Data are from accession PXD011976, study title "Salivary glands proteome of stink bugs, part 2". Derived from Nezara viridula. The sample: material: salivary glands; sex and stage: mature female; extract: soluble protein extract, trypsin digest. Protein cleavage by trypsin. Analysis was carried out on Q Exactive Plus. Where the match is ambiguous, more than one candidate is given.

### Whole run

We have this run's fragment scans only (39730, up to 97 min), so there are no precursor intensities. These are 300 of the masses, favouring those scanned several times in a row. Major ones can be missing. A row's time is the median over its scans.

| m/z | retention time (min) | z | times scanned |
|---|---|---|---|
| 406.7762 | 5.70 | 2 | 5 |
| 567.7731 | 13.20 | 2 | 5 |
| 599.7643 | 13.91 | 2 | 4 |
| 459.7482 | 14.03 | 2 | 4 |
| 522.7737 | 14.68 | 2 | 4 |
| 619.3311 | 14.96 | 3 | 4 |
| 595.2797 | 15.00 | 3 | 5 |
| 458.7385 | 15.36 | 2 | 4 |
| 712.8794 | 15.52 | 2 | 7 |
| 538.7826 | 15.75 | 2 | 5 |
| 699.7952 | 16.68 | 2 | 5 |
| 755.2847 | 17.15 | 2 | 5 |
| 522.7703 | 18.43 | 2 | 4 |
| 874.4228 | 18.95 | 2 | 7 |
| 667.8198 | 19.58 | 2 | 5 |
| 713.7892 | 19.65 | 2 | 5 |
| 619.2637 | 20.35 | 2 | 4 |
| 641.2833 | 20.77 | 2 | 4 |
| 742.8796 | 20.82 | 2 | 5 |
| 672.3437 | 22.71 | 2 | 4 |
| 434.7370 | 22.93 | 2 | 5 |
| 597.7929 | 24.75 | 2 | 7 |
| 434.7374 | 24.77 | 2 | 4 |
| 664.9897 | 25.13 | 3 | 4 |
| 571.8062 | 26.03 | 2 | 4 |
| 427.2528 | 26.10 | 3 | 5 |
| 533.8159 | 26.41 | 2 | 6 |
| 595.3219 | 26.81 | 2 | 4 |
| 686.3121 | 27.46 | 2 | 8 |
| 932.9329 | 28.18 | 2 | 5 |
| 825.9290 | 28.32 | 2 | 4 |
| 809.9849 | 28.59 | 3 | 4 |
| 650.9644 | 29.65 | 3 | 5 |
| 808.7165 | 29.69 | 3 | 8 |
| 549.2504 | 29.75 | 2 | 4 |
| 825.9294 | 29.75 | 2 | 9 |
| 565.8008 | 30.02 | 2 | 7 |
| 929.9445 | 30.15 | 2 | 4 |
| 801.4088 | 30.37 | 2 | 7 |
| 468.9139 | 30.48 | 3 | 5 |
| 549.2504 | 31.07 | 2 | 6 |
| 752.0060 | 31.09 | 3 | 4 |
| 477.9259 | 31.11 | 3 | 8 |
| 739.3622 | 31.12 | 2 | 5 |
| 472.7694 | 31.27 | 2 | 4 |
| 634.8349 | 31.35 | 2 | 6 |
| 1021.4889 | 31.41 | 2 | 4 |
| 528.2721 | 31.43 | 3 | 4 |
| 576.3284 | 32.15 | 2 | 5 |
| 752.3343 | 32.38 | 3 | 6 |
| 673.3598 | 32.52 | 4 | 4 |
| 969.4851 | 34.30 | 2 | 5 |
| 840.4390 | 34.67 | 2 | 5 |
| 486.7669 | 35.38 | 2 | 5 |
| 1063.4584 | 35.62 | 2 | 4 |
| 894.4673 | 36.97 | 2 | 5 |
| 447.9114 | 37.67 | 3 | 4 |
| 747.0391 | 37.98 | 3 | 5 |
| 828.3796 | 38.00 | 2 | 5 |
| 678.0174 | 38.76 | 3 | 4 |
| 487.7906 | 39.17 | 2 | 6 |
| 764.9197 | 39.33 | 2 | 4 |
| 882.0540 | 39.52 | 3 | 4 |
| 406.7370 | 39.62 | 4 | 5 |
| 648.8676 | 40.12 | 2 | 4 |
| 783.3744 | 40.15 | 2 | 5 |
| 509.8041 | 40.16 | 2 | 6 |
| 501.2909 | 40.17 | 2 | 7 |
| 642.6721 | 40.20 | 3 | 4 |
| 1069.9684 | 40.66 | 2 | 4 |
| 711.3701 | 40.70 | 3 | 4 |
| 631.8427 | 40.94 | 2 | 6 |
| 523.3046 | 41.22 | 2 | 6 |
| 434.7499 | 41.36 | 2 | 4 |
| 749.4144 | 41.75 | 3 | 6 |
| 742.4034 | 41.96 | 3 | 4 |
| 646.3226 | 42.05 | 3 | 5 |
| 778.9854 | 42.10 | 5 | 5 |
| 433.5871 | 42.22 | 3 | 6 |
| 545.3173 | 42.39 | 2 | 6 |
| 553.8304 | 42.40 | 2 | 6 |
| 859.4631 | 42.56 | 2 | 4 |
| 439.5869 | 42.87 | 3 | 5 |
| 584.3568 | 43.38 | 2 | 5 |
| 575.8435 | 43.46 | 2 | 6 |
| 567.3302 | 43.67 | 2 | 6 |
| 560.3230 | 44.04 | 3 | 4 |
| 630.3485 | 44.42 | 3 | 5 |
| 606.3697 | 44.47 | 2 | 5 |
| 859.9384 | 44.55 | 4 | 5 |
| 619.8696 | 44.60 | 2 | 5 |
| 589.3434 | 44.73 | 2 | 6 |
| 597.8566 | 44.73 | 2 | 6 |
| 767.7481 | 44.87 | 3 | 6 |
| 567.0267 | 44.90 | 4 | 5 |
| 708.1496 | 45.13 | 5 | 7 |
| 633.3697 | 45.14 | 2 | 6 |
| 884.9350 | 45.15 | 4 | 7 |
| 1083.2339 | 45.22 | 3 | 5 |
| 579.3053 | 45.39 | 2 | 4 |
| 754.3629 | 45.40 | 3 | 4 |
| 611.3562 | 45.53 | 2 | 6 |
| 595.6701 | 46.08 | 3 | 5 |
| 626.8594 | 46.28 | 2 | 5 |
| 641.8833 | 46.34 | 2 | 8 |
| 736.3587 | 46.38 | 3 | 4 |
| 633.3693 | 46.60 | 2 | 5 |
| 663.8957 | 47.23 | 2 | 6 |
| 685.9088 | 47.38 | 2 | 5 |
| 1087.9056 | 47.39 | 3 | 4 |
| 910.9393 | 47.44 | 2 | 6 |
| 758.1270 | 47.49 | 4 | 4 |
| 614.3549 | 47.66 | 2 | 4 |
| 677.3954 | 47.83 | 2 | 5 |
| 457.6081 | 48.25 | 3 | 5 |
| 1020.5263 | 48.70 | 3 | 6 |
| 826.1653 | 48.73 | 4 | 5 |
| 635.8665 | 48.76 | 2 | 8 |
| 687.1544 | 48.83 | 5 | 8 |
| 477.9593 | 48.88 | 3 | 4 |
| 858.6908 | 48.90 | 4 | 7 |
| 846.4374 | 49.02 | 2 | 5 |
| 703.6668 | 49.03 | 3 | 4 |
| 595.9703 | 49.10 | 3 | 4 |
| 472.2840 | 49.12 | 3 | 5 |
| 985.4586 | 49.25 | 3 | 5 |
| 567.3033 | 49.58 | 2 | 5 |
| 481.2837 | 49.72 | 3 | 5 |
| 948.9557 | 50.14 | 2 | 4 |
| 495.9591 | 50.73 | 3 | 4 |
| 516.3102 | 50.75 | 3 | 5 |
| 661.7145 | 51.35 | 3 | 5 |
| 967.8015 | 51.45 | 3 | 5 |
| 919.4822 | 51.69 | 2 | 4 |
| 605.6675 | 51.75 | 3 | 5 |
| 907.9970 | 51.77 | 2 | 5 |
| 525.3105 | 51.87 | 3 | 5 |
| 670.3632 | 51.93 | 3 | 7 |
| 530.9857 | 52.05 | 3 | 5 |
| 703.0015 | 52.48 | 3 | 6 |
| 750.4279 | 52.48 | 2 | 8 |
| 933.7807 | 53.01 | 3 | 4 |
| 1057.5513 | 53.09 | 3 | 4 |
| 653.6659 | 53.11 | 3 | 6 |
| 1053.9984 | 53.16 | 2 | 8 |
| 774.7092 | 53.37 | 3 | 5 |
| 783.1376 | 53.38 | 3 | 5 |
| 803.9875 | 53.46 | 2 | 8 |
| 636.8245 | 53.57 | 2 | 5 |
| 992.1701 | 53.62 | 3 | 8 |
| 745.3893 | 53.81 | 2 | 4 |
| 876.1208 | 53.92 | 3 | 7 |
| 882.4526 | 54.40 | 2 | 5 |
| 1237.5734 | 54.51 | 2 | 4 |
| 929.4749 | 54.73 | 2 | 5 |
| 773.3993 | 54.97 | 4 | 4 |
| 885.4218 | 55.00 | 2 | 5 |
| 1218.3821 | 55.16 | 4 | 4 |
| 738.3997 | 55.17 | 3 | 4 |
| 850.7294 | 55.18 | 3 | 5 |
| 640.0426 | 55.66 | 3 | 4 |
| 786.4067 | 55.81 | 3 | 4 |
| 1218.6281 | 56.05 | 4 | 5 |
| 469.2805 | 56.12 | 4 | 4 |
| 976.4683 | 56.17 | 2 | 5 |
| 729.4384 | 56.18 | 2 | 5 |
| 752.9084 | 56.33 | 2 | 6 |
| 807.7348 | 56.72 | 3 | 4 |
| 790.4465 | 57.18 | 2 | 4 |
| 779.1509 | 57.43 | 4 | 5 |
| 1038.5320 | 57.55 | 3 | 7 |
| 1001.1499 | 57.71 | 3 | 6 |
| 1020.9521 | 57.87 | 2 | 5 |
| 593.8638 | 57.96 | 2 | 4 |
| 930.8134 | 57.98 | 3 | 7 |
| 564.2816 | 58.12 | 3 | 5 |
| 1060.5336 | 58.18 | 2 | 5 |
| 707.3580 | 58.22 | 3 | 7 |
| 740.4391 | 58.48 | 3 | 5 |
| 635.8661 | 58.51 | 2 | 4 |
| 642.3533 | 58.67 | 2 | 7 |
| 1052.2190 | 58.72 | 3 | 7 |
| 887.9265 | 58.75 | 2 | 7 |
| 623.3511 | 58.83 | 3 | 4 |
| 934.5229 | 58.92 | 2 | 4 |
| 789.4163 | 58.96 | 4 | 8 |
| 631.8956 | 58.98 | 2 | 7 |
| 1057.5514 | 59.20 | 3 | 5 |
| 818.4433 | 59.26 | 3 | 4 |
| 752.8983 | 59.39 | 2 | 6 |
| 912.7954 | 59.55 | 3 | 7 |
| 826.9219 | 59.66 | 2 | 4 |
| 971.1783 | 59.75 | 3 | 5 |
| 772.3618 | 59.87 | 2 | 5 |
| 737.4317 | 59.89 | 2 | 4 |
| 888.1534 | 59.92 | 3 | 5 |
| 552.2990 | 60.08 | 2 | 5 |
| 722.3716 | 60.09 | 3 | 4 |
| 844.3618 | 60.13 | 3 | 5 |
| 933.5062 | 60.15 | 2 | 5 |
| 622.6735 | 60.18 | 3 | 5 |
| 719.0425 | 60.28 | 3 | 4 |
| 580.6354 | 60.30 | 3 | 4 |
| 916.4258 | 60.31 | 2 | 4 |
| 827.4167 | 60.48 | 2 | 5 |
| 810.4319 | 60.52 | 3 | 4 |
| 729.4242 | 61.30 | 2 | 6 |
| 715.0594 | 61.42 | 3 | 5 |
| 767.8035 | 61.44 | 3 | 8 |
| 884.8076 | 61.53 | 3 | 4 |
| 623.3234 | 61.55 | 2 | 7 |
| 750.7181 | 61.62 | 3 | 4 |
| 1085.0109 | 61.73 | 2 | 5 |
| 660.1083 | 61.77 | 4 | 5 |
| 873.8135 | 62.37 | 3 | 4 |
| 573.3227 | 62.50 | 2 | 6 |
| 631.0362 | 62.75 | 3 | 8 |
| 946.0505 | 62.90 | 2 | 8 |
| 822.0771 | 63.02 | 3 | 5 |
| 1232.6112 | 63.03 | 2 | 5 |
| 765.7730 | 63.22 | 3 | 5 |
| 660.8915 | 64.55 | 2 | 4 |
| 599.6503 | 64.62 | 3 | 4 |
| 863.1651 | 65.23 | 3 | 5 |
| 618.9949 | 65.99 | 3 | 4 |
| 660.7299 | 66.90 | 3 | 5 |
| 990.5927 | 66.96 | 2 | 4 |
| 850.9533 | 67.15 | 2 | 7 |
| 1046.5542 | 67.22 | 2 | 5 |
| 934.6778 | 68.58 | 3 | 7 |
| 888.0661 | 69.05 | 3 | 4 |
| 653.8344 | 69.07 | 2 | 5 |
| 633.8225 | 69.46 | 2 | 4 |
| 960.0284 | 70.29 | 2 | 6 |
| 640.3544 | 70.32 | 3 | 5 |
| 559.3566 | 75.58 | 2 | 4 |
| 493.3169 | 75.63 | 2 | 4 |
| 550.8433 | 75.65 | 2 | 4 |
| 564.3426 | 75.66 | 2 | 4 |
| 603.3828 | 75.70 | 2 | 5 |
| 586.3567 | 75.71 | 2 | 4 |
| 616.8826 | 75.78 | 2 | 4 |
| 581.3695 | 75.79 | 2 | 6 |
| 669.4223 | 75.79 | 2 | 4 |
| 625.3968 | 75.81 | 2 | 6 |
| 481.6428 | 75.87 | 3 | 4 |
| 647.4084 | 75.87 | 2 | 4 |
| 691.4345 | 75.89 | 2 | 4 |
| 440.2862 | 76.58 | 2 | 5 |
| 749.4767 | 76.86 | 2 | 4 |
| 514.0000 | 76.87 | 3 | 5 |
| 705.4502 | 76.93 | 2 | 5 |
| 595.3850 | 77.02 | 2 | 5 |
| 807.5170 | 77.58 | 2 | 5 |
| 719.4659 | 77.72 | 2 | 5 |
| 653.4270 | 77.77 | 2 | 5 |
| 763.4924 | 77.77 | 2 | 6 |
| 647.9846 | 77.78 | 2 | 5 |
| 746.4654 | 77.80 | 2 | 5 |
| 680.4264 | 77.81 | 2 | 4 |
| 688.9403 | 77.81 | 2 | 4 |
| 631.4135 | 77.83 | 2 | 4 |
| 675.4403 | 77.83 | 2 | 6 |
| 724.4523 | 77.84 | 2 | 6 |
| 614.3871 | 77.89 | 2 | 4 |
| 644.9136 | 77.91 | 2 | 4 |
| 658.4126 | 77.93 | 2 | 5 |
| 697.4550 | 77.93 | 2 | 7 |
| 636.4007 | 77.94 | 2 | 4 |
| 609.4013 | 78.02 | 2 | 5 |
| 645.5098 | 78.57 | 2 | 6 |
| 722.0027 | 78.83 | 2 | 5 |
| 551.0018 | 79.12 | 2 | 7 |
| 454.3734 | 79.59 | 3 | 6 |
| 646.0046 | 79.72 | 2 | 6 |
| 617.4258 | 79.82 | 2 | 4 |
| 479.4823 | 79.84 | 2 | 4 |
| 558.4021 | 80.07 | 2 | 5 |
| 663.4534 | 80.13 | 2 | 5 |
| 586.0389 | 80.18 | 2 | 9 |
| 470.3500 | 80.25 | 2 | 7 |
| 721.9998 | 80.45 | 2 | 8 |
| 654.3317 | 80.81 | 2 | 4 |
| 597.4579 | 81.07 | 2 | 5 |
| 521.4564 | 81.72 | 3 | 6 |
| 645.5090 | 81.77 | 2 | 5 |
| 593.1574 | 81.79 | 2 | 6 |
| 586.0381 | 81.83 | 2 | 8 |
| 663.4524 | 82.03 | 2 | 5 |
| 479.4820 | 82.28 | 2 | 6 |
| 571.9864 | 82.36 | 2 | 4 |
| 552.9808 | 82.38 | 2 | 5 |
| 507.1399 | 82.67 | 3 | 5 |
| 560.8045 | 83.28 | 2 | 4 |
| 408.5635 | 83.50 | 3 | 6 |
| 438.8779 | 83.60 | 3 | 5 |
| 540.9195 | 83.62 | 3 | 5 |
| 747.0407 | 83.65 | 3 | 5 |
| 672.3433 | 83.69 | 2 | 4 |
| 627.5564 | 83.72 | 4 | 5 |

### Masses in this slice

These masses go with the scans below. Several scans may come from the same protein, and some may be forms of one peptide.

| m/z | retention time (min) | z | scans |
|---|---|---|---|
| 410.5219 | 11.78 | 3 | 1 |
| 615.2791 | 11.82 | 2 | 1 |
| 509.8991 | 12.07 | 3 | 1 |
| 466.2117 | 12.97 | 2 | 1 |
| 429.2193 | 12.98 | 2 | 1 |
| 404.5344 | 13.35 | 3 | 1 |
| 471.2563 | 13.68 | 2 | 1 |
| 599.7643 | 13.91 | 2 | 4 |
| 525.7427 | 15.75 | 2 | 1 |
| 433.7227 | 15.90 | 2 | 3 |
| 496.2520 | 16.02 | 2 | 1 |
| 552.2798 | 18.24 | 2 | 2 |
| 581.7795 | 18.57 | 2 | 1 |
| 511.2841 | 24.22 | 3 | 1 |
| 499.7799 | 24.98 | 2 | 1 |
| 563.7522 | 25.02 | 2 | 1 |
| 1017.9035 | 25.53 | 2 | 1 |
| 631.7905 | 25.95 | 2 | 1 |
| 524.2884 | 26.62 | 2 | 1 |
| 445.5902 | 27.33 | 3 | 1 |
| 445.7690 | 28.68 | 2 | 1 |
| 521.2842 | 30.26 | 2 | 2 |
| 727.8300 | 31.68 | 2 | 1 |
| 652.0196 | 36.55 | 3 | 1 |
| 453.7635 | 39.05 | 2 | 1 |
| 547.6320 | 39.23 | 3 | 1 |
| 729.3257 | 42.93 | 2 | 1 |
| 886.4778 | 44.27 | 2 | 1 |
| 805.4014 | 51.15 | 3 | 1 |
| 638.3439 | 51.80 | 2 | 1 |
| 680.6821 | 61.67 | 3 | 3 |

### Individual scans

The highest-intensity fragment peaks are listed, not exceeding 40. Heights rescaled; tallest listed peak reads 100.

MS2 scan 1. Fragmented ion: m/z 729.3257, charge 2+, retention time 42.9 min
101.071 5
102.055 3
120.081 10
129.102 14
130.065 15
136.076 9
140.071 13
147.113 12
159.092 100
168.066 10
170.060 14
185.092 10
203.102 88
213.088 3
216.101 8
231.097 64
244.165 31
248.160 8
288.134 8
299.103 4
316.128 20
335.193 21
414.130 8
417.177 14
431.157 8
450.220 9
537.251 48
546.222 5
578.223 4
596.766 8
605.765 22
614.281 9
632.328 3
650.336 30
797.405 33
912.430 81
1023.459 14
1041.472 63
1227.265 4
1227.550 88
Fragment assignments:
* 102.055 = imm(E)
* 120.081 = imm(F)
* 129.102 = y(1)-18
* 147.113 = y(1)
* 159.092 = imm(W)
* 203.102 = a(2)
* 213.088 = b(2)-18
* 231.097 = b(2)
* 248.160 = y(2)
* 288.134 = internal EW-28
* 316.128 = internal EW
* 335.193 = y(3)
* 417.177 = b(3)
* 431.157 = internal WED
* 450.220 = y(4)
* 537.251 = y(5)
* 546.222 = b(4)
* 578.223 = internal WEDF
* 605.765 = y(10)-17(2+)
* 614.281 = y(10)(2+)
* 632.328 = y(6)-18
* 650.336 = y(6)
* 797.405 = y(7)
* 912.430 = y(8)
* 1023.459 = y(9)-18
* 1041.472 = y(9)
* 1227.550 = y(10)
Best candidate: TEWEDFLSDSTK
Est. probability: 99%
Could also be: nothing close
Protein: Laminin subunit alpha (NEZAVI_LOCUS2891, A0A9P0GY12)

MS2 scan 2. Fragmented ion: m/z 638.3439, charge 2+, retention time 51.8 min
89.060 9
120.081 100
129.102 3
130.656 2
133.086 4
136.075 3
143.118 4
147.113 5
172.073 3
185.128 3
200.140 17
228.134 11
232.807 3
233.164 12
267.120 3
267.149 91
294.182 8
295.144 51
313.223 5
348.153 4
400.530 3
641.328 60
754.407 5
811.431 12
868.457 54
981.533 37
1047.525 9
Fragment assignments:
* 120.081 = imm(F)
* 129.102 = y(1)-18
* 136.075 = imm(Y)
* 147.113 = y(1)
* 228.134 = internal IGG
* 267.149 = a(2)
* 294.182 = y(2)
* 295.144 = b(2)
* 348.153 = internal PSY
* 641.328 = y(5)
* 754.407 = y(6)
* 811.431 = y(7)
* 868.457 = y(8)
* 981.533 = y(9)
Best candidate: FFIGGIPSYFK
Est. probability: 99%
Could also be: nothing close
Protein: Laminin subunit alpha (NEZAVI_LOCUS2891, A0A9P0GY12)

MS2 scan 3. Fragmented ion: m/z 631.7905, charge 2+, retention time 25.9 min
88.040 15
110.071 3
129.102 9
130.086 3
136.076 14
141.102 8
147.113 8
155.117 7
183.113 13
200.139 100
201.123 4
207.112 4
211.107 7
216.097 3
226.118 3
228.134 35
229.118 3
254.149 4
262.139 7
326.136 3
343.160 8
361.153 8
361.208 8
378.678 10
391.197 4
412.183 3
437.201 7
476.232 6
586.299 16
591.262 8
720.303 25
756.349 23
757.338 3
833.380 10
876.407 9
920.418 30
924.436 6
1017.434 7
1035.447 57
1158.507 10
Fragment assignments:
* 88.040 = imm(D)
* 129.102 = y(1)-18
* 130.086 = y(1)-17
* 147.113 = y(1)
* 183.113 = internal SI-18
* 200.139 = a(2)
* 201.123 = internal SI
* 211.107 = b(2)-17
* 228.134 = b(2)
* 229.118 = internal LD
* 262.139 = y(2)
* 326.136 = b(3)-17
* 343.160 = b(3)
* 361.208 = y(3)
* 412.183 = b(4)-18
* 476.232 = y(4)
* 591.262 = y(5)
* 720.303 = y(6)
* 833.380 = y(7)
* 920.418 = y(8)
* 1017.434 = y(9)-18
* 1035.447 = y(9)
Best candidate: NLDSIEDDVDK
Est. probability: 99%
Could also be: nothing close
Protein: Laminin subunit alpha (NEZAVI_LOCUS2891, A0A9P0GY12)

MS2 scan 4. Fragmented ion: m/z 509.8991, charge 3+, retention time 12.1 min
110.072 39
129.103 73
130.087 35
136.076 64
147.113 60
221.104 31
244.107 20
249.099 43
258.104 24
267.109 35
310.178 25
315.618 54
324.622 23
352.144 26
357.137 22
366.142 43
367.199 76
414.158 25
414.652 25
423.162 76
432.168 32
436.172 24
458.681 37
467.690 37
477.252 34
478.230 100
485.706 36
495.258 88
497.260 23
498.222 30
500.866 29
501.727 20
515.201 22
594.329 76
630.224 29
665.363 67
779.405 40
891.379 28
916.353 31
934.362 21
Fragment assignments:
* 110.072 = imm(H)
* 129.103 = y(1)-18
* 130.087 = y(1)-17
* 136.076 = imm(Y)
* 147.113 = y(1)
* 249.099 = b(2)-18
* 258.104 = b(4)-18(2+)
* 267.109 = b(2)
* 310.178 = y(2)
* 315.618 = b(5)-18(2+)
* 324.622 = b(5)(2+)
* 366.142 = b(6)-18(2+)
* 367.199 = y(3)
* 423.162 = b(7)-18(2+)
* 432.168 = b(7)(2+)
* 458.681 = b(8)-18(2+)
* 467.690 = b(8)(2+)
* 478.230 = y(4)-17
* 495.258 = y(4)
* 515.201 = b(4)-18
* 594.329 = y(5)
* 630.224 = b(5)-18
* 665.363 = y(6)
* 779.405 = y(7)
* 916.353 = b(8)-18
* 934.362 = b(8)
Best candidate: EHEHDTNAVQGYK
Est. probability: 99%
Could also be: nothing close
Protein: Laminin subunit alpha (NEZAVI_LOCUS2891, A0A9P0GY12)

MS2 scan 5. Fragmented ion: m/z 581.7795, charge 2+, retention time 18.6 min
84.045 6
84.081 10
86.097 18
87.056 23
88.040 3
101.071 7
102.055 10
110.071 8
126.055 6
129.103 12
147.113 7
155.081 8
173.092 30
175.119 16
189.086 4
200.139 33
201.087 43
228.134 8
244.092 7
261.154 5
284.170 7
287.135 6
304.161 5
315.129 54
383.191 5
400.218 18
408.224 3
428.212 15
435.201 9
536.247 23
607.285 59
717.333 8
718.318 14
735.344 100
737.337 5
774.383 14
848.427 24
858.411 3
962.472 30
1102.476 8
Fragment assignments:
* 84.045 = imm(E-18)
* 86.097 = imm(L/I)
* 87.056 = imm(N)
* 101.071 = imm(Q)
* 102.055 = imm(E)
* 173.092 = a(2)
* 175.119 = y(1)
* 200.139 = internal NI-28
* 201.087 = b(2)
* 228.134 = internal NI
* 244.092 = internal EN
* 287.135 = a(3)
* 304.161 = y(2)
* 315.129 = b(3)
* 400.218 = a(4)
* 428.212 = b(4)
* 435.201 = y(3)
* 536.247 = y(4)
* 607.285 = y(5)
* 717.333 = y(6)-18
* 718.318 = y(6)-17
* 735.344 = y(6)
* 848.427 = y(7)
* 962.472 = y(8)
Best candidate: AENIQATMER
Est. probability: 99%
Could also be: nothing close
Protein: Laminin subunit alpha (NEZAVI_LOCUS2891, A0A9P0GY12)

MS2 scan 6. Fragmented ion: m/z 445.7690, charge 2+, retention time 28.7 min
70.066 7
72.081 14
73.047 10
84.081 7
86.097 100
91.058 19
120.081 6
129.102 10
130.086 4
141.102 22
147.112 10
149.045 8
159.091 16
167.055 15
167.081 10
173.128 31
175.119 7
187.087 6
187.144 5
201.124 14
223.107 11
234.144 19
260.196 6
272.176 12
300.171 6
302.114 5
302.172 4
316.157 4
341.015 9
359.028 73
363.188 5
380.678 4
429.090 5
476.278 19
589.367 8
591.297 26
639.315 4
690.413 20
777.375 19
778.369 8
Fragment assignments:
* 86.097 = imm(L/I)
* 173.128 = a(2)
* 175.119 = y(1)
* 201.124 = b(2)
* 302.172 = b(3)
* 476.278 = y(4)
* 589.367 = y(5)
* 690.413 = y(6)
Best candidate: SLTLSITR
Est. probability: 55%
Could also be: nothing close
Protein: Laminin subunit alpha (NEZAVI_LOCUS2891, A0A9P0GY12), if the peptide is right

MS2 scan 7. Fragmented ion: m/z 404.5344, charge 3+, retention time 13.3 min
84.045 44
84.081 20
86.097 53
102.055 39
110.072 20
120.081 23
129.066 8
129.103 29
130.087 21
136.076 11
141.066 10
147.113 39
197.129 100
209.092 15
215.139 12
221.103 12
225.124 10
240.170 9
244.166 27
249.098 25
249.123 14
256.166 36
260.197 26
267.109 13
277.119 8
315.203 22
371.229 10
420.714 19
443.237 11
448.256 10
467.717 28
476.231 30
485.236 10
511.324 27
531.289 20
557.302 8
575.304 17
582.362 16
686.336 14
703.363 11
Fragment assignments:
* 84.045 = imm(E-18)
* 84.081 = imm(K-17)
* 86.097 = imm(L/I)
* 102.055 = a(1)
* 110.072 = imm(H)
* 129.103 = y(1)-18
* 130.087 = y(1)-17
* 147.113 = y(1)
* 215.139 = a(2)
* 225.124 = b(2)-18
* 260.197 = y(2)
* 371.229 = y(3)-18
* 420.714 = y(7)(2+)
* 476.231 = y(8)-18(2+)
* 485.236 = y(8)(2+)
* 575.304 = y(5)
* 686.336 = y(6)-17
* 703.363 = y(6)
Best candidate: ELEHQGEELK
Est. probability: 99%
Could also be: nothing close
Protein: Laminin subunit alpha (NEZAVI_LOCUS2891, A0A9P0GY12)

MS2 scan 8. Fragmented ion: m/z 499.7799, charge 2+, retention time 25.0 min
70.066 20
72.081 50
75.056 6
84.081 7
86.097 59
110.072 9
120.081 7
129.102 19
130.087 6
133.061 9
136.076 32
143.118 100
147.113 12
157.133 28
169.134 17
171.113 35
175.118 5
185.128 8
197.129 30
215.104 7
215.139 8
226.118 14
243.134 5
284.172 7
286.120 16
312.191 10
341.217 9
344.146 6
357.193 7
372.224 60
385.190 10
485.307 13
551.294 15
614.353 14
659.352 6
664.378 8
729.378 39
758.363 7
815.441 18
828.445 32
Fragment assignments:
* 70.066 = imm(P)
* 72.081 = imm(V)
* 84.081 = imm(K-17)
* 86.097 = imm(L/I)
* 129.102 = y(1)-18
* 130.087 = y(1)-17
* 143.118 = a(2)
* 147.113 = y(1)
* 171.113 = b(2)
* 215.104 = internal VD
* 215.139 = internal EL-28
* 226.118 = internal PQ
* 243.134 = internal EL
* 344.146 = internal VDE
* 372.224 = y(3)
* 485.307 = y(4)
* 614.353 = y(5)
* 729.378 = y(6)
* 828.445 = y(7)
Best candidate: GIVDELPQK
Est. probability: 99%
Could also be: nothing close
Protein: Laminin subunit alpha (NEZAVI_LOCUS2891, A0A9P0GY12)

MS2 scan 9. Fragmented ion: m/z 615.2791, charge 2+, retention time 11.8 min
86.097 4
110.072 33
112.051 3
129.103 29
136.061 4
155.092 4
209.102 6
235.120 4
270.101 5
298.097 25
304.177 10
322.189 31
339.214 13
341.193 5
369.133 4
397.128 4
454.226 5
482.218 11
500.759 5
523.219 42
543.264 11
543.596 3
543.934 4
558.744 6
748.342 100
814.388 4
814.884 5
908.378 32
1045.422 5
Fragment assignments:
* 86.097 = imm(L/I)
* 110.072 = imm(H)
* 209.102 = internal AH
* 270.101 = internal HC(cam)-28
* 298.097 = internal HC(cam)
* 304.177 = b(3)-18
* 322.189 = b(3)
* 369.133 = internal AHC(cam)
* 454.226 = a(4)
* 482.218 = b(4)
* 523.219 = y(9)(2+)
* 558.744 = y(10)(2+)
* 748.342 = y(7)
* 908.378 = y(8)
* 1045.422 = y(9)
Best candidate: LAHC(cam)PSTAGC(cam)R
Est. probability: 90%
Could also be: nothing close
Protein: Laminin subunit alpha (NEZAVI_LOCUS2891, A0A9P0GY12)

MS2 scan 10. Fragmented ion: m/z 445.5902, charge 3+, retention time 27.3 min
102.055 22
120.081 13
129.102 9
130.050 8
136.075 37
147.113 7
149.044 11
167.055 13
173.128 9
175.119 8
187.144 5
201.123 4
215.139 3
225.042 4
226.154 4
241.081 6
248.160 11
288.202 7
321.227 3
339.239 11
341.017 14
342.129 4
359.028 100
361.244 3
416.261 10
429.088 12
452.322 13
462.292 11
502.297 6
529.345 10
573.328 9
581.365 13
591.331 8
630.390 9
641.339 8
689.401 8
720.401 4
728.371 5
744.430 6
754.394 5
Fragment assignments:
* 102.055 = imm(E)
* 129.102 = y(1)-18
* 136.075 = imm(Y)
* 147.113 = y(1)
* 226.154 = b(2)
* 248.160 = y(2)
* 321.227 = b(3)-18
* 339.239 = b(3)
* 361.244 = y(3)
* 452.322 = b(4)
* 462.292 = y(4)
* 573.328 = y(5)-18
* 581.365 = b(5)
* 591.331 = y(5)
* 744.430 = b(6)
* 754.394 = y(6)
Best candidate: KPIIEYETLTK
Est. probability: 99%
Could also be: nothing close
Protein: Laminin subunit alpha (NEZAVI_LOCUS2891, A0A9P0GY12)

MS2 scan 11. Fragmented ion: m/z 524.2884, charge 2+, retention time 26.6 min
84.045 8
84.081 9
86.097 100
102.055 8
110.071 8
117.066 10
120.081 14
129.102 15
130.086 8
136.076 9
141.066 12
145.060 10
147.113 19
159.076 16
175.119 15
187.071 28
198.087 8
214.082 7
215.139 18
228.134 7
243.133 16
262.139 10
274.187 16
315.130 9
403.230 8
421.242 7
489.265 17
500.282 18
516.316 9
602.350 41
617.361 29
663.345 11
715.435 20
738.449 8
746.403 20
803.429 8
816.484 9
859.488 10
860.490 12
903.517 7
Fragment assignments:
* 84.081 = imm(K-17)
* 86.097 = imm(L/I)
* 117.066 = a(2)
* 129.102 = y(1)-18
* 130.086 = y(1)-17
* 145.060 = b(2)
* 147.113 = y(1)
* 214.082 = b(3)-18
* 215.139 = internal TI
* 228.134 = internal LN
* 262.139 = y(2)
* 315.130 = b(4)-18
* 489.265 = y(4)
* 602.350 = y(5)
* 715.435 = y(6)
* 816.484 = y(7)
* 903.517 = y(8)
Best candidate: GSSTILNLDK
Est. probability: 99%
Could also be: nothing close
Protein: Laminin subunit alpha (NEZAVI_LOCUS2891, A0A9P0GY12)

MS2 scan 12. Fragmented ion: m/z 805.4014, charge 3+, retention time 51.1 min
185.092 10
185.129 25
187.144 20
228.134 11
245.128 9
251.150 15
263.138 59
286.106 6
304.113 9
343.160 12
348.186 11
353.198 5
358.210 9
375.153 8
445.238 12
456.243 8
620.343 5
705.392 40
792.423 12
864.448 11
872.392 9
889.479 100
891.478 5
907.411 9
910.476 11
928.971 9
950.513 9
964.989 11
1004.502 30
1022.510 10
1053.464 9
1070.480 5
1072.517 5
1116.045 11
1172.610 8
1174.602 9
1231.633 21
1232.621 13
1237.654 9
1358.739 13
Fragment assignments:
* 185.092 = internal PS
* 187.144 = a(2)
* 228.134 = internal IN
* 245.128 = internal PF
* 343.160 = internal GGLD
* 348.186 = y(3)
* 353.198 = y(6)(2+)
* 358.210 = internal PFL
* 445.238 = y(8)(2+)
* 705.392 = y(6)
* 792.423 = y(7)
* 889.479 = y(8)
* 907.411 = b(8)
* 1004.502 = y(9)
* 1053.464 = b(9)-17
* 1070.480 = b(9)
* 1174.602 = y(11)
* 1231.633 = y(12)
Best candidate: TINNEATYYLGGLDPSPFLNSK
Est. probability: 90%
Could also be: nothing close
Protein: Laminin subunit alpha (NEZAVI_LOCUS2891, A0A9P0GY12)

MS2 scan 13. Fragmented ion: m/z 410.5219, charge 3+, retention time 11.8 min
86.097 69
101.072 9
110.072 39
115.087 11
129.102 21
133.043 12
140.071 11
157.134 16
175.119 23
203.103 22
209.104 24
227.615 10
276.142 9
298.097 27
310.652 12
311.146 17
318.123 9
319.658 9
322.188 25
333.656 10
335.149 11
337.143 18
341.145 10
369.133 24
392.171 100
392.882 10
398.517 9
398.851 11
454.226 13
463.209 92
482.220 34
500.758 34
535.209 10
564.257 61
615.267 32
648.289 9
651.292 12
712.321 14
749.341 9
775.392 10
Fragment assignments:
* 86.097 = imm(L/I)
* 110.072 = imm(H)
* 133.043 = imm(C(cam))
* 157.134 = a(2)
* 175.119 = y(1)
* 209.104 = internal AH
* 298.097 = internal HC(cam)
* 318.123 = y(2)-17
* 322.188 = b(3)
* 333.656 = b(6)(2+)
* 335.149 = y(2)
* 369.133 = internal AHC(cam)
* 392.171 = y(3)
* 454.226 = a(4)
* 463.209 = y(4)
* 482.220 = b(4)
* 564.257 = y(5)
* 648.289 = b(6)-18
* 651.292 = y(6)
* 749.341 = b(7)-18
Best candidate: LAHC(cam)PSTAGC(cam)R
Est. probability: 99%
Could also be: nothing close
Protein: Laminin subunit alpha (NEZAVI_LOCUS2891, A0A9P0GY12)

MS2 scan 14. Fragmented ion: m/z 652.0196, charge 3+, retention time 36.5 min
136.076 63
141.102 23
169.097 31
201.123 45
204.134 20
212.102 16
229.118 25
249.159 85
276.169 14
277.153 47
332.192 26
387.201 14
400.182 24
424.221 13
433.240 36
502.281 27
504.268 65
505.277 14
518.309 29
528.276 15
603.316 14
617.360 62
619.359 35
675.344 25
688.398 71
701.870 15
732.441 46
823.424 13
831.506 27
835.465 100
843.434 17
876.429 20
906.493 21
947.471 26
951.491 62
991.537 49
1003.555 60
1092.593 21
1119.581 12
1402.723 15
Fragment assignments:
* 136.076 = imm(Y)
* 141.102 = internal PA-28
* 169.097 = internal PA
* 204.134 = y(2)
* 249.159 = a(2)
* 276.169 = internal FK
* 277.153 = b(2)
* 332.192 = y(4)
* 387.201 = internal PAFA
* 400.182 = internal PSSQ
* 424.221 = b(3)
* 433.240 = y(5)
* 502.281 = y(11)(2+)
* 617.360 = y(7)
* 688.398 = y(8)
* 701.870 = y(15)(2+)
* 835.465 = y(9)
* 951.491 = b(8)
* 1003.555 = y(11)
* 1119.581 = b(10)
* 1402.723 = y(15)
Best candidate: IYFKPSSQPAFAIATGAGK
Est. probability: 99%
Could also be: nothing close
Protein: Laminin subunit alpha (NEZAVI_LOCUS2891, A0A9P0GY12)

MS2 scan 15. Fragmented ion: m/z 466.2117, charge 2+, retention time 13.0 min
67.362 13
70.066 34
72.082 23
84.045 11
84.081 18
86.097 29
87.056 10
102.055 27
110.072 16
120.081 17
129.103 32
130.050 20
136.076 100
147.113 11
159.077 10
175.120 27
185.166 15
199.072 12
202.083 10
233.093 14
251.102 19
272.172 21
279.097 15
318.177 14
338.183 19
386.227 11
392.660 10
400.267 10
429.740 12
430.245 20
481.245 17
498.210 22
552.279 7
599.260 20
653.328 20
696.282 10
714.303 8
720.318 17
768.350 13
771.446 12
Fragment assignments:
* 84.081 = imm(K-17)
* 87.056 = imm(N)
* 129.103 = y(1)-18
* 136.076 = imm(Y)
* 147.113 = y(1)
* 251.102 = a(2)
* 279.097 = b(2)
* 318.177 = y(3)
* 481.245 = y(4)
* 552.279 = y(5)
* 653.328 = y(6)
* 768.350 = y(7)
Best candidate: YDTAYGNK
Est. probability: 99%
Could also be: nothing close
Protein: Laminin subunit alpha (NEZAVI_LOCUS2891, A0A9P0GY12)

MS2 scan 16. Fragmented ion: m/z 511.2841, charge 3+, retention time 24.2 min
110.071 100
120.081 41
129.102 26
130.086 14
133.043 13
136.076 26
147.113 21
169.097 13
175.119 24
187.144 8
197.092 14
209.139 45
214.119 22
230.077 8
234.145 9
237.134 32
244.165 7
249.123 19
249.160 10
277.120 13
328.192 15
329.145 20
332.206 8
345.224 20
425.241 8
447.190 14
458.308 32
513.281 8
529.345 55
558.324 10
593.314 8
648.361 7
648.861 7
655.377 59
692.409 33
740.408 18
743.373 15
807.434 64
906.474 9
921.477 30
Fragment assignments:
* 110.071 = imm(H)
* 129.102 = y(1)-18
* 130.086 = y(1)-17
* 136.076 = imm(Y)
* 147.113 = y(1)
* 209.139 = a(2)
* 234.145 = y(2)
* 237.134 = b(2)
* 328.192 = y(6)(2+)
* 332.206 = b(3)-18
* 513.281 = b(4)
* 558.324 = y(5)
* 593.314 = b(11)(2+)
* 648.361 = y(12)(2+)
* 648.861 = y(12)(2+)+i
* 655.377 = y(6)
* 740.408 = b(7)
* 906.474 = y(9)
Best candidate: HVLYLGGHPPNLSK
Est. probability: 99%
Could also be: nothing close
Protein: Laminin subunit alpha (NEZAVI_LOCUS2891, A0A9P0GY12)
Looks chimeric with: VNDYALAVR/2 at m/z 510.78, with y(1) 175.119, b(2) 214.119, b(3) 329.145, y(3) 345.224, y(4) 458.308, y(5) 529.345, y(6) 692.409, y(7) 807.434, y(8) 921.477

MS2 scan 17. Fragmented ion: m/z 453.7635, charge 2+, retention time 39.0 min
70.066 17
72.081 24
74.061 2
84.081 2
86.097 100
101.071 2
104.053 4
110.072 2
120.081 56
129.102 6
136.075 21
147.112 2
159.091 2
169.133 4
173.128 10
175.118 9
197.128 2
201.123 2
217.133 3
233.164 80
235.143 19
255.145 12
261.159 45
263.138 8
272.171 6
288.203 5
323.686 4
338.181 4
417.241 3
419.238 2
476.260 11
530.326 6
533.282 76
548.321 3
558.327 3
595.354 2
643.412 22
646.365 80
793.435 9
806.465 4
Fragment assignments:
* 70.066 = imm(P)
* 86.097 = imm(L/I)
* 120.081 = imm(F)
* 175.118 = y(1)
* 233.164 = a(2)
* 255.145 = y(2)-17
* 261.159 = b(2)
* 272.171 = y(2)
* 323.686 = y(6)(2+)
* 419.238 = y(3)
* 476.260 = y(4)
* 533.282 = y(5)
* 646.365 = y(6)
* 793.435 = y(7)
Best candidate: LFIGGFPR
Est. probability: 99%
Could also be: nothing close
Protein: Laminin subunit alpha (NEZAVI_LOCUS2891, A0A9P0GY12)

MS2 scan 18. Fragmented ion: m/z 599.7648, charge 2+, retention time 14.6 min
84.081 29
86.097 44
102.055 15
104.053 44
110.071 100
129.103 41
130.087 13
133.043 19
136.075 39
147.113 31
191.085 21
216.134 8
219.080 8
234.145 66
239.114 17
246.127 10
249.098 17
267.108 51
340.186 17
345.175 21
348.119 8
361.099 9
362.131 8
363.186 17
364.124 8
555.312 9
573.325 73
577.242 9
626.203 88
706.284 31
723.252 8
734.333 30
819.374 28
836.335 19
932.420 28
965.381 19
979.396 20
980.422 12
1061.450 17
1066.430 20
Fragment assignments:
* 84.081 = imm(K-17)
* 86.097 = imm(L/I)
* 102.055 = imm(E)
* 110.071 = imm(H)
* 129.103 = y(1)-18
* 130.087 = y(1)-17
* 147.113 = y(1)
* 216.134 = y(2)-18
* 234.145 = y(2)
* 239.114 = a(2)
* 249.098 = b(2)-18
* 267.108 = b(2)
* 340.186 = internal PLE
* 345.175 = y(3)-18
* 362.131 = b(6)(2+)
* 363.186 = y(3)
* 364.124 = b(3)-18
* 555.312 = y(5)-18
* 573.325 = y(5)
* 626.203 = b(5)
* 723.252 = b(6)
* 836.335 = b(7)
* 932.420 = y(8)
* 965.381 = b(8)
* 1061.450 = y(9)
Best candidate: HEDEDPLESK
Est. probability: 99%
Could also be: nothing close
Protein: Laminin subunit alpha (NEZAVI_LOCUS2891, A0A9P0GY12)

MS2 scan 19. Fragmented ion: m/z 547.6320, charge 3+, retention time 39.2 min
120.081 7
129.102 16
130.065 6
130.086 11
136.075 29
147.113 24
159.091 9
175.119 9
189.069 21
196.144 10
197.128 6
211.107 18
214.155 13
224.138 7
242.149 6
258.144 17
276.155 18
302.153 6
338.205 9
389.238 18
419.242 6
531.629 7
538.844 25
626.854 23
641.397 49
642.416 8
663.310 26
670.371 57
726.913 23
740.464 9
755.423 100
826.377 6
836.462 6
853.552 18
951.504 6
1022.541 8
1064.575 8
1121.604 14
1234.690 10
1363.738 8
Fragment assignments:
* 129.102 = y(1)-18
* 130.086 = y(1)-17
* 147.113 = y(1)
* 159.091 = imm(W)
* 189.069 = b(2)
* 258.144 = y(2)-18
* 276.155 = y(2)
* 302.153 = b(3)
* 389.238 = y(3)
* 626.854 = y(10)(2+)
* 670.371 = y(11)(2+)
* 726.913 = y(12)(2+)
* 755.423 = y(13)(2+)
* 1234.690 = y(10)-18
Best candidate: MGISPRPEVWVLEK
Est. probability: 99%
Could also be: nothing close
Protein: Laminin subunit alpha (NEZAVI_LOCUS2891, A0A9P0GY12)

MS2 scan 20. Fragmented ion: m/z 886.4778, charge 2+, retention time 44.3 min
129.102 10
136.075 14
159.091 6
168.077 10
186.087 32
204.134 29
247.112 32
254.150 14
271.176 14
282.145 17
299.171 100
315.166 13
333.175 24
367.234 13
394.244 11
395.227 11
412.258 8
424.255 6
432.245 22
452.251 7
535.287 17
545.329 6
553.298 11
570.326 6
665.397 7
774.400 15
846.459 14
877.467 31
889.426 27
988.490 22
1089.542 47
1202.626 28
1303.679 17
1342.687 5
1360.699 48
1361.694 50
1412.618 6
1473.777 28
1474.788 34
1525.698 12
Fragment assignments:
* 129.102 = y(1)-18
* 168.077 = b(2)-18
* 186.087 = b(2)
* 204.134 = y(2)
* 271.176 = a(3)
* 282.145 = b(3)-17
* 299.171 = b(3)
* 315.166 = y(3)-18
* 333.175 = y(3)
* 394.244 = b(4)-18
* 395.227 = b(4)-17
* 412.258 = b(4)
* 432.245 = y(4)
* 452.251 = b(5)-17
* 545.329 = y(5)
* 553.298 = b(6)-17
* 570.326 = b(6)
* 665.397 = b(7)-18
* 774.400 = y(7)
* 877.467 = p-18(2+)
* 889.426 = y(8)
* 988.490 = y(9)
* 1089.542 = y(10)
* 1202.626 = y(11)
* 1303.679 = y(12)
* 1342.687 = y(13)-18
* 1360.699 = y(13)
* 1361.694 = y(13)+i
* 1473.777 = y(14)
* 1474.788 = y(14)+i
Best candidate: QGILGTLTVDNDIVEGK
Est. probability: 99%
Could also be: nothing close
Protein: Laminin subunit alpha (NEZAVI_LOCUS2891, A0A9P0GY12)

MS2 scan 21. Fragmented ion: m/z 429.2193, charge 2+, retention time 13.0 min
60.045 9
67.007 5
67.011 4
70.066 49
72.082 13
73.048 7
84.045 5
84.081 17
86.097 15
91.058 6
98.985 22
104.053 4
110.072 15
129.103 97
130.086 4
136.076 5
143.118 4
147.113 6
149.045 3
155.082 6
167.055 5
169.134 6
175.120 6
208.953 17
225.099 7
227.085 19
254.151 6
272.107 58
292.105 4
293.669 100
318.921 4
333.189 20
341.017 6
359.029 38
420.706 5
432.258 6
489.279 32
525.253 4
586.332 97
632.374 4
Fragment assignments:
* 70.066 = imm(P)
* 72.082 = imm(V)
* 84.081 = imm(K-17)
* 155.082 = internal PG
* 175.120 = y(1)
* 254.151 = internal PGV
* 272.107 = b(2)
* 293.669 = y(6)(2+)
* 333.189 = y(3)
* 420.706 = p-17(2+)
* 432.258 = y(4)
* 489.279 = y(5)
* 525.253 = b(5)
* 586.332 = y(6)
Best candidate: C(pyrocam)KPGVTGR
Est. probability: 75%
Could also be: nothing close
Protein: Laminin subunit alpha (NEZAVI_LOCUS2891, A0A9P0GY12), if the peptide is right

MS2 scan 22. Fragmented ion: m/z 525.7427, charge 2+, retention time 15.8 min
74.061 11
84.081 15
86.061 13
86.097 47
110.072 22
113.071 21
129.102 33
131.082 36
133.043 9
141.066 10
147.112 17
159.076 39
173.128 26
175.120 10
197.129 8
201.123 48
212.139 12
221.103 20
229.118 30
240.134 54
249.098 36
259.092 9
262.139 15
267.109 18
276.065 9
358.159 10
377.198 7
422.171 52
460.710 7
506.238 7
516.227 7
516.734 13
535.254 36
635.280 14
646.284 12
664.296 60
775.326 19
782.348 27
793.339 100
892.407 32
Fragment assignments:
* 74.061 = imm(T)
* 84.081 = imm(K-17)
* 86.097 = imm(L/I)
* 129.102 = y(1)-18
* 131.082 = a(2)
* 133.043 = imm(C(cam))
* 141.066 = b(2)-18
* 147.112 = y(1)
* 159.076 = b(2)
* 173.128 = internal TV-28
* 201.123 = internal TV
* 229.118 = internal VE
* 240.134 = b(3)-18
* 259.092 = internal EE
* 262.139 = y(2)
* 276.065 = internal C(cam)D
* 358.159 = internal VEE
* 422.171 = y(3)
* 516.227 = b(5)
* 516.734 = p-18(2+)
* 535.254 = y(4)
* 646.284 = y(5)-18
* 664.296 = y(5)
* 775.326 = y(6)-18
* 793.339 = y(6)
* 892.407 = y(7)
Best candidate: GTVEEIC(cam)DK
Est. probability: 99%
Could also be: nothing close
Protein: Laminin subunit alpha (NEZAVI_LOCUS2891, A0A9P0GY12)
Looks chimeric with: EHFEEAMR/2 at m/z 524.73, with y(1) 175.120, b(2) 267.109, y(3) 377.198, y(4) 506.238, y(5) 635.280, y(6) 782.348

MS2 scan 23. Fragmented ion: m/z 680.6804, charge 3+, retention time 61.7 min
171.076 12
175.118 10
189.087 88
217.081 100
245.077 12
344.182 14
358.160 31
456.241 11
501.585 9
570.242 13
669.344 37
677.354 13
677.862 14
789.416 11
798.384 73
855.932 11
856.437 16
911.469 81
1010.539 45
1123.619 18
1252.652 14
Fragment assignments:
* 175.118 = y(1)
* 189.087 = a(2)
* 217.081 = b(2)
* 245.077 = internal DE
* 344.182 = internal ELT
* 358.160 = internal EID
* 456.241 = y(8)(2+)
* 669.344 = y(6)
* 677.354 = y(12)(2+)
* 677.862 = y(12)(2+)+i
* 789.416 = y(14)-18(2+)
* 798.384 = y(7)
* 855.932 = y(15)(2+)
* 856.437 = y(15)(2+)+i
* 911.469 = y(8)
* 1010.539 = y(9)
* 1123.619 = y(10)
* 1252.652 = y(11)
Best candidate: SEIDELTELVLEATNHAR
Est. probability: 99%
Could also be: nothing close
Protein: Laminin subunit alpha (NEZAVI_LOCUS2891, A0A9P0GY12)

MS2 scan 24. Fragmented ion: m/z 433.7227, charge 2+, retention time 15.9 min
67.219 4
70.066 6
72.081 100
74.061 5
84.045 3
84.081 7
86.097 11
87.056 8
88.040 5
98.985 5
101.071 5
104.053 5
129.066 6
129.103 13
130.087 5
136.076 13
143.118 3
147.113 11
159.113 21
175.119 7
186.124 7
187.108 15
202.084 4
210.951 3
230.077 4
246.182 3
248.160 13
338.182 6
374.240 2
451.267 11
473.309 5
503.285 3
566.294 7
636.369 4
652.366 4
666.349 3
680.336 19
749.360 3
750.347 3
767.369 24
Fragment assignments:
* 72.081 = imm(V)
* 86.097 = imm(L/I)
* 87.056 = imm(N)
* 88.040 = imm(D)
* 136.076 = imm(Y)
* 159.113 = a(2)
* 175.119 = y(1)
* 187.108 = b(2)
* 202.084 = internal SN
* 230.077 = internal ND
* 338.182 = y(2)
* 451.267 = y(3)
* 566.294 = y(4)
* 680.336 = y(5)
* 749.360 = y(6)-18
* 750.347 = y(6)-17
* 767.369 = y(6)
Best candidate: VSNDLYR
Est. probability: 99%
Could also be: nothing close
Protein: Laminin subunit alpha (NEZAVI_LOCUS2891, A0A9P0GY12)

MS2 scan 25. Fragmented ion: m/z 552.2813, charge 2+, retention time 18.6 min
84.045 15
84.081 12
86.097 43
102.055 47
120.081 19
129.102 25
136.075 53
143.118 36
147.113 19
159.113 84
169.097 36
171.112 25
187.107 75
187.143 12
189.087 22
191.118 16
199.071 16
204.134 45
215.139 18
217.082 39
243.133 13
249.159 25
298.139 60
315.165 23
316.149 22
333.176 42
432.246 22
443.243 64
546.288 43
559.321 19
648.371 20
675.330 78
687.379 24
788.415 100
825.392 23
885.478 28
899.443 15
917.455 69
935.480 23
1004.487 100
Fragment assignments:
* 84.045 = imm(E-18)
* 84.081 = imm(K-17)
* 86.097 = imm(L/I)
* 102.055 = imm(E)
* 129.102 = y(1)-18
* 147.113 = y(1)
* 159.113 = a(2)
* 169.097 = b(2)-18
* 187.107 = b(2)
* 189.087 = internal SE-28
* 199.071 = internal SE-18
* 204.134 = y(2)
* 215.139 = internal EL-28
* 217.082 = internal SE
* 243.133 = internal EL
* 298.139 = b(3)-18
* 315.165 = y(3)-18
* 316.149 = b(3)
* 333.176 = y(3)
* 432.246 = y(4)
* 546.288 = y(5)
* 675.330 = y(6)
* 788.415 = y(7)
* 899.443 = y(8)-18
* 917.455 = y(8)
* 1004.487 = y(9)
Best candidate: VSELENVEGK
Est. probability: 99%
Could also be: nothing close
Protein: Laminin subunit alpha (NEZAVI_LOCUS2891, A0A9P0GY12)

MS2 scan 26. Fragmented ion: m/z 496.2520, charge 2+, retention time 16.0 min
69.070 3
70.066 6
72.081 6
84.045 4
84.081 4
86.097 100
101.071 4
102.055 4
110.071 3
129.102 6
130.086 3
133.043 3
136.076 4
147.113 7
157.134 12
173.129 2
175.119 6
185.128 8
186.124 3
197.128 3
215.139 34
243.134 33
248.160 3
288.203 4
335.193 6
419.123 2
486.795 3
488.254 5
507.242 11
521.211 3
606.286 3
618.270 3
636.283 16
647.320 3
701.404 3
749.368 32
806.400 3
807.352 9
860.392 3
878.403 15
Fragment assignments:
* 84.045 = imm(E-18)
* 84.081 = imm(K-17)
* 86.097 = imm(L/I)
* 102.055 = imm(E)
* 129.102 = y(1)-18
* 130.086 = y(1)-17
* 147.113 = y(1)
* 215.139 = a(2)
* 243.134 = b(2)
* 248.160 = y(2)
* 335.193 = y(3)
* 507.242 = y(5)
* 618.270 = y(6)-18
* 636.283 = y(6)
* 749.368 = y(7)
* 860.392 = y(8)-18
* 878.403 = y(8)
Best candidate: IEIEGDSTK
Est. probability: 99%
Could also be: nothing close
Protein: Laminin subunit alpha (NEZAVI_LOCUS2891, A0A9P0GY12)

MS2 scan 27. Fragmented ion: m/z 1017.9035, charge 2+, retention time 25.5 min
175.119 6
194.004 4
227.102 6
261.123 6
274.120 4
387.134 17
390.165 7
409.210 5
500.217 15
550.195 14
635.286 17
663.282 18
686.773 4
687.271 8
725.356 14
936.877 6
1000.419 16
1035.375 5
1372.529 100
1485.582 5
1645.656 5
Fragment assignments:
* 175.119 = y(1)
* 227.102 = internal PE
* 261.123 = b(2)
* 274.120 = internal C(cam)L
* 387.134 = internal PEC(cam)
* 390.165 = b(3)
* 500.217 = internal PEC(cam)L
* 550.195 = b(4)
* 635.286 = a(5)
* 663.282 = b(5)
* 686.773 = y(11)(2+)
* 725.356 = y(6)
* 1000.419 = y(8)
* 1035.375 = b(8)
* 1372.529 = y(11)
* 1645.656 = y(13)
Best candidate: YPEC(cam)LPC(cam)DC(cam)DTQGTYR
Est. probability: 90%
Could also be: nothing close
Protein: Laminin subunit alpha (NEZAVI_LOCUS2891, A0A9P0GY12)

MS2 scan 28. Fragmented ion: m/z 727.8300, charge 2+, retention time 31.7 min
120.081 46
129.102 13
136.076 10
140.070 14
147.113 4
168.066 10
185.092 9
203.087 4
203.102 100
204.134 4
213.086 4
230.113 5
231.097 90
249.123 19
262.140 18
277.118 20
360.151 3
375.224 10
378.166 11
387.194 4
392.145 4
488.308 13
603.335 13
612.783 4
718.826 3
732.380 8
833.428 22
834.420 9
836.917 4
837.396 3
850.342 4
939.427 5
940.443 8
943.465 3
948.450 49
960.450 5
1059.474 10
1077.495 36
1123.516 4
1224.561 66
Fragment assignments:
* 120.081 = imm(F)
* 129.102 = y(1)-18
* 147.113 = y(1)
* 203.102 = a(2)
* 213.086 = b(2)-18
* 231.097 = b(2)
* 249.123 = internal EF-28
* 262.140 = y(2)
* 277.118 = internal EF
* 360.151 = b(3)-18
* 375.224 = y(3)
* 378.166 = b(3)
* 392.145 = internal FED
* 488.308 = y(4)
* 603.335 = y(5)
* 612.783 = y(10)(2+)
* 718.826 = p-18(2+)
* 732.380 = y(6)
* 833.428 = y(7)
* 948.450 = y(8)
* 1059.474 = y(9)-18
* 1077.495 = y(9)
* 1224.561 = y(10)
Best candidate: TEFEDTEDLIDK
Est. probability: 99%
Could also be: nothing close
Protein: Laminin subunit alpha (NEZAVI_LOCUS2891, A0A9P0GY12)

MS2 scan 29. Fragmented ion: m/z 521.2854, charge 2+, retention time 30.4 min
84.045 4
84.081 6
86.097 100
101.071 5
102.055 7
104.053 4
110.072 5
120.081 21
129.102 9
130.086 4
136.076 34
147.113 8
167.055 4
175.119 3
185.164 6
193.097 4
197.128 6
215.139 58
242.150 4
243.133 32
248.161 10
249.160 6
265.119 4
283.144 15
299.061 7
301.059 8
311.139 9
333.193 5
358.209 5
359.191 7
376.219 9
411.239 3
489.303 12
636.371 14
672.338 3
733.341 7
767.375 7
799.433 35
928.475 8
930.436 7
Fragment assignments:
* 84.045 = imm(E-18)
* 84.081 = imm(K-17)
* 86.097 = imm(L/I)
* 101.071 = imm(Q)
* 102.055 = imm(E)
* 120.081 = imm(F)
* 129.102 = y(1)-18
* 130.086 = y(1)-17
* 136.076 = imm(Y)
* 147.113 = y(1)
* 215.139 = a(2)
* 242.150 = internal IQ
* 243.133 = b(2)
* 248.161 = y(2)
* 283.144 = internal YF-28
* 311.139 = internal YF
* 358.209 = y(3)-18
* 359.191 = y(3)-17
* 376.219 = y(3)
* 489.303 = y(4)
* 636.371 = y(5)
* 799.433 = y(6)
* 928.475 = y(7)
Best candidate: LEYFIQTK
Est. probability: 99%
Could also be: nothing close
Protein: Laminin subunit alpha (NEZAVI_LOCUS2891, A0A9P0GY12)

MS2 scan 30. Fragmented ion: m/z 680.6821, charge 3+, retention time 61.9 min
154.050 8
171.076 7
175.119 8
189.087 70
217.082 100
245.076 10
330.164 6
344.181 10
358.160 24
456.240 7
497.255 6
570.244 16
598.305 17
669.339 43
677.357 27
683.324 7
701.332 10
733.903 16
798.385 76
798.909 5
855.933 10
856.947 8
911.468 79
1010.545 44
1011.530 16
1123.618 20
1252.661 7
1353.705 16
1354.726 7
The same precursor as scan 23 and at about the same time. Recurring here: that scan's y(7), y(8), y(8)(2+), y(9), y(10), y(11), y(12)(2+) and y(15)(2+).
Fragment assignments:
* 175.119 = y(1)
* 189.087 = a(2)
* 217.082 = b(2)
* 245.076 = internal DE
* 330.164 = b(3)
* 344.181 = internal ELT
* 358.160 = internal EID
* 456.240 = y(8)(2+)
* 497.255 = y(4)
* 598.305 = y(5)
* 669.339 = y(6)
* 677.357 = y(12)(2+)
* 733.903 = y(13)(2+)
* 798.385 = y(7)
* 855.933 = y(15)(2+)
* 911.468 = y(8)
* 1010.545 = y(9)
* 1123.618 = y(10)
* 1252.661 = y(11)
* 1353.705 = y(12)
Best candidate: SEIDELTELVLEATNHAR
Est. probability: 99%
Could also be: nothing close
Protein: Laminin subunit alpha (NEZAVI_LOCUS2891, A0A9P0GY12)

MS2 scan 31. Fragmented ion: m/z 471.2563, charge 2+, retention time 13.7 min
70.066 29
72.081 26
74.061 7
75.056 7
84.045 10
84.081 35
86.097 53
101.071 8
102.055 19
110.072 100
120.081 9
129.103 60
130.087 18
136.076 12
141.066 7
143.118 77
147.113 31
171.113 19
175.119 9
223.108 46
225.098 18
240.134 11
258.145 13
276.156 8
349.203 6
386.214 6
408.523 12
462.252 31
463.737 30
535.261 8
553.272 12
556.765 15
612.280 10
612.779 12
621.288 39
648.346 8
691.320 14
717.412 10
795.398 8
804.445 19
Fragment assignments:
* 84.045 = imm(E-18)
* 84.081 = imm(K-17)
* 86.097 = imm(L/I)
* 101.071 = imm(Q)
* 102.055 = imm(E)
* 110.072 = imm(H)
* 129.103 = y(1)-18
* 130.087 = y(1)-17
* 147.113 = y(1)
* 225.098 = b(2)
* 258.145 = y(2)-18
* 276.156 = y(2)
* 462.252 = p-18(2+)
* 535.261 = b(5)-18
* 553.272 = b(5)
* 648.346 = b(6)-18
* 717.412 = y(6)
* 795.398 = b(7)
* 804.445 = y(7)
Best candidate: HSLQSLEK
Est. probability: 99%
Could also be: nothing close
Protein: Laminin subunit alpha (NEZAVI_LOCUS2891, A0A9P0GY12)

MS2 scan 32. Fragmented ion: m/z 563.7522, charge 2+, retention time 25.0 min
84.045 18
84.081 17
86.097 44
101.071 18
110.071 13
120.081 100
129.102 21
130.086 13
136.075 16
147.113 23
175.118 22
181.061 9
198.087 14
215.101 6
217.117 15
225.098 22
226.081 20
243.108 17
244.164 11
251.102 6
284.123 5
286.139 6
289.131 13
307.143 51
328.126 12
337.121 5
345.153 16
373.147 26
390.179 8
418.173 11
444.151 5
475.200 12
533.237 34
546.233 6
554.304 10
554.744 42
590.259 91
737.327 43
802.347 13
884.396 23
Fragment assignments:
* 84.045 = imm(E-18)
* 84.081 = imm(K-17)
* 101.071 = a(1)
* 120.081 = imm(F)
* 129.102 = y(1)-18
* 130.086 = y(1)-17
* 147.113 = y(1)
* 225.098 = b(2)-18
* 226.081 = b(2)-17
* 243.108 = b(2)
* 284.123 = internal GPE
* 289.131 = y(2)-18
* 307.143 = y(2)
* 373.147 = b(3)-17
* 390.179 = b(3)
* 418.173 = y(3)-18
* 444.151 = internal GPEC(cam)
* 533.237 = y(4)
* 554.744 = p-18(2+)
* 590.259 = y(5)
* 737.327 = y(6)
* 802.347 = b(7)-18
* 884.396 = y(7)
Best candidate: QNFFGPEC(cam)K
Est. probability: 99%
Could also be: nothing close
Protein: Laminin subunit alpha (NEZAVI_LOCUS2891, A0A9P0GY12)

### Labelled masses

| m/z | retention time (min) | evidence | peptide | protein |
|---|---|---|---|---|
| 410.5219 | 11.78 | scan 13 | LAHC(cam)PSTAGC(cam)R | Laminin subunit alpha (A0A9P0GY12) |
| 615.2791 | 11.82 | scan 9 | LAHC(cam)PSTAGC(cam)R | Laminin subunit alpha (A0A9P0GY12) |
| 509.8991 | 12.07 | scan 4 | EHEHDTNAVQGYK | Laminin subunit alpha (A0A9P0GY12) |
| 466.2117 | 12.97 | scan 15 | YDTAYGNK | Laminin subunit alpha (A0A9P0GY12) |
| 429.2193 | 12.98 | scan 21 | C(pyrocam)KPGVTGR (uncertain) | Laminin subunit alpha (A0A9P0GY12), if the peptide is right |
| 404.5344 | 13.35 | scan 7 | ELEHQGEELK | Laminin subunit alpha (A0A9P0GY12) |
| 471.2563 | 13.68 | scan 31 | HSLQSLEK | Laminin subunit alpha (A0A9P0GY12) |
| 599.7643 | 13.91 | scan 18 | HEDEDPLESK | Laminin subunit alpha (A0A9P0GY12) |
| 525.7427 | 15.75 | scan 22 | GTVEEIC(cam)DK | Laminin subunit alpha (A0A9P0GY12) |
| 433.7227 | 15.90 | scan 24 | VSNDLYR | Laminin subunit alpha (A0A9P0GY12) |
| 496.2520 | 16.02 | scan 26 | IEIEGDSTK | Laminin subunit alpha (A0A9P0GY12) |
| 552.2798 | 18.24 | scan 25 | VSELENVEGK | Laminin subunit alpha (A0A9P0GY12) |
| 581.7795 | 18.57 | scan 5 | AENIQATMER | Laminin subunit alpha (A0A9P0GY12) |
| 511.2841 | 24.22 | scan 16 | HVLYLGGHPPNLSK | Laminin subunit alpha (A0A9P0GY12) |
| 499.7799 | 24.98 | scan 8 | GIVDELPQK | Laminin subunit alpha (A0A9P0GY12) |
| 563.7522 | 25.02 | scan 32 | QNFFGPEC(cam)K | Laminin subunit alpha (A0A9P0GY12) |
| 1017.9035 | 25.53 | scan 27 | YPEC(cam)LPC(cam)DC(cam)DTQGTYR | Laminin subunit alpha (A0A9P0GY12) |
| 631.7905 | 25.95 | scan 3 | NLDSIEDDVDK | Laminin subunit alpha (A0A9P0GY12) |
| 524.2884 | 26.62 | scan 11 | GSSTILNLDK | Laminin subunit alpha (A0A9P0GY12) |
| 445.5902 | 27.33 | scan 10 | KPIIEYETLTK | Laminin subunit alpha (A0A9P0GY12) |
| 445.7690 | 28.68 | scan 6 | SLTLSITR (uncertain) | Laminin subunit alpha (A0A9P0GY12), if the peptide is right |
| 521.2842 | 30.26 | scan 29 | LEYFIQTK | Laminin subunit alpha (A0A9P0GY12) |
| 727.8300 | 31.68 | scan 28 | TEFEDTEDLIDK | Laminin subunit alpha (A0A9P0GY12) |
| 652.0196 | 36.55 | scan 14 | IYFKPSSQPAFAIATGAGK | Laminin subunit alpha (A0A9P0GY12) |
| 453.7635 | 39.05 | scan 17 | LFIGGFPR | Laminin subunit alpha (A0A9P0GY12) |
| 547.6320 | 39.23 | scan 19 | MGISPRPEVWVLEK | Laminin subunit alpha (A0A9P0GY12) |
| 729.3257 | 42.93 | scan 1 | TEWEDFLSDSTK | Laminin subunit alpha (A0A9P0GY12) |
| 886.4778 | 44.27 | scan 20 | QGILGTLTVDNDIVEGK | Laminin subunit alpha (A0A9P0GY12) |
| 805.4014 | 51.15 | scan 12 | TINNEATYYLGGLDPSPFLNSK | Laminin subunit alpha (A0A9P0GY12) |
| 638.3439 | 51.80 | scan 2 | FFIGGIPSYFK | Laminin subunit alpha (A0A9P0GY12) |
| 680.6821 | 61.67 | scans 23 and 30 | SEIDELTELVLEATNHAR | Laminin subunit alpha (A0A9P0GY12) |

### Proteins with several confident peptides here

- Scans 1, 2, 3, 4, 5, 7, 8, 9, 10, 11, 12, 13, 14, 15, 16, 17, 18, 19, 20, 22, 23, 24, 25, 26, 27, 28, 29, 30, 31 and 32: 28 peptides of Laminin subunit alpha (NEZAVI_LOCUS2891, A0A9P0GY12). These scans cover residues 129-142, 465-473, 540-548, 619-634, 904-932, 1003-1010, 1082-1090, 1303-1313, 1633-1643, 2194-2203, 2210-2220, 2242-2253, 2361-2368, 2419-2425, 2432-2443, 2450-2477, 2482-2494, 2620-2628, 2833-2842, 2847-2857, 2889-2898, 3031-3038, 3352-3359, 3432-3448, 3455-3476 and 3645-3658 of its 3701 residues. Scans 6 and 21 may belong here too.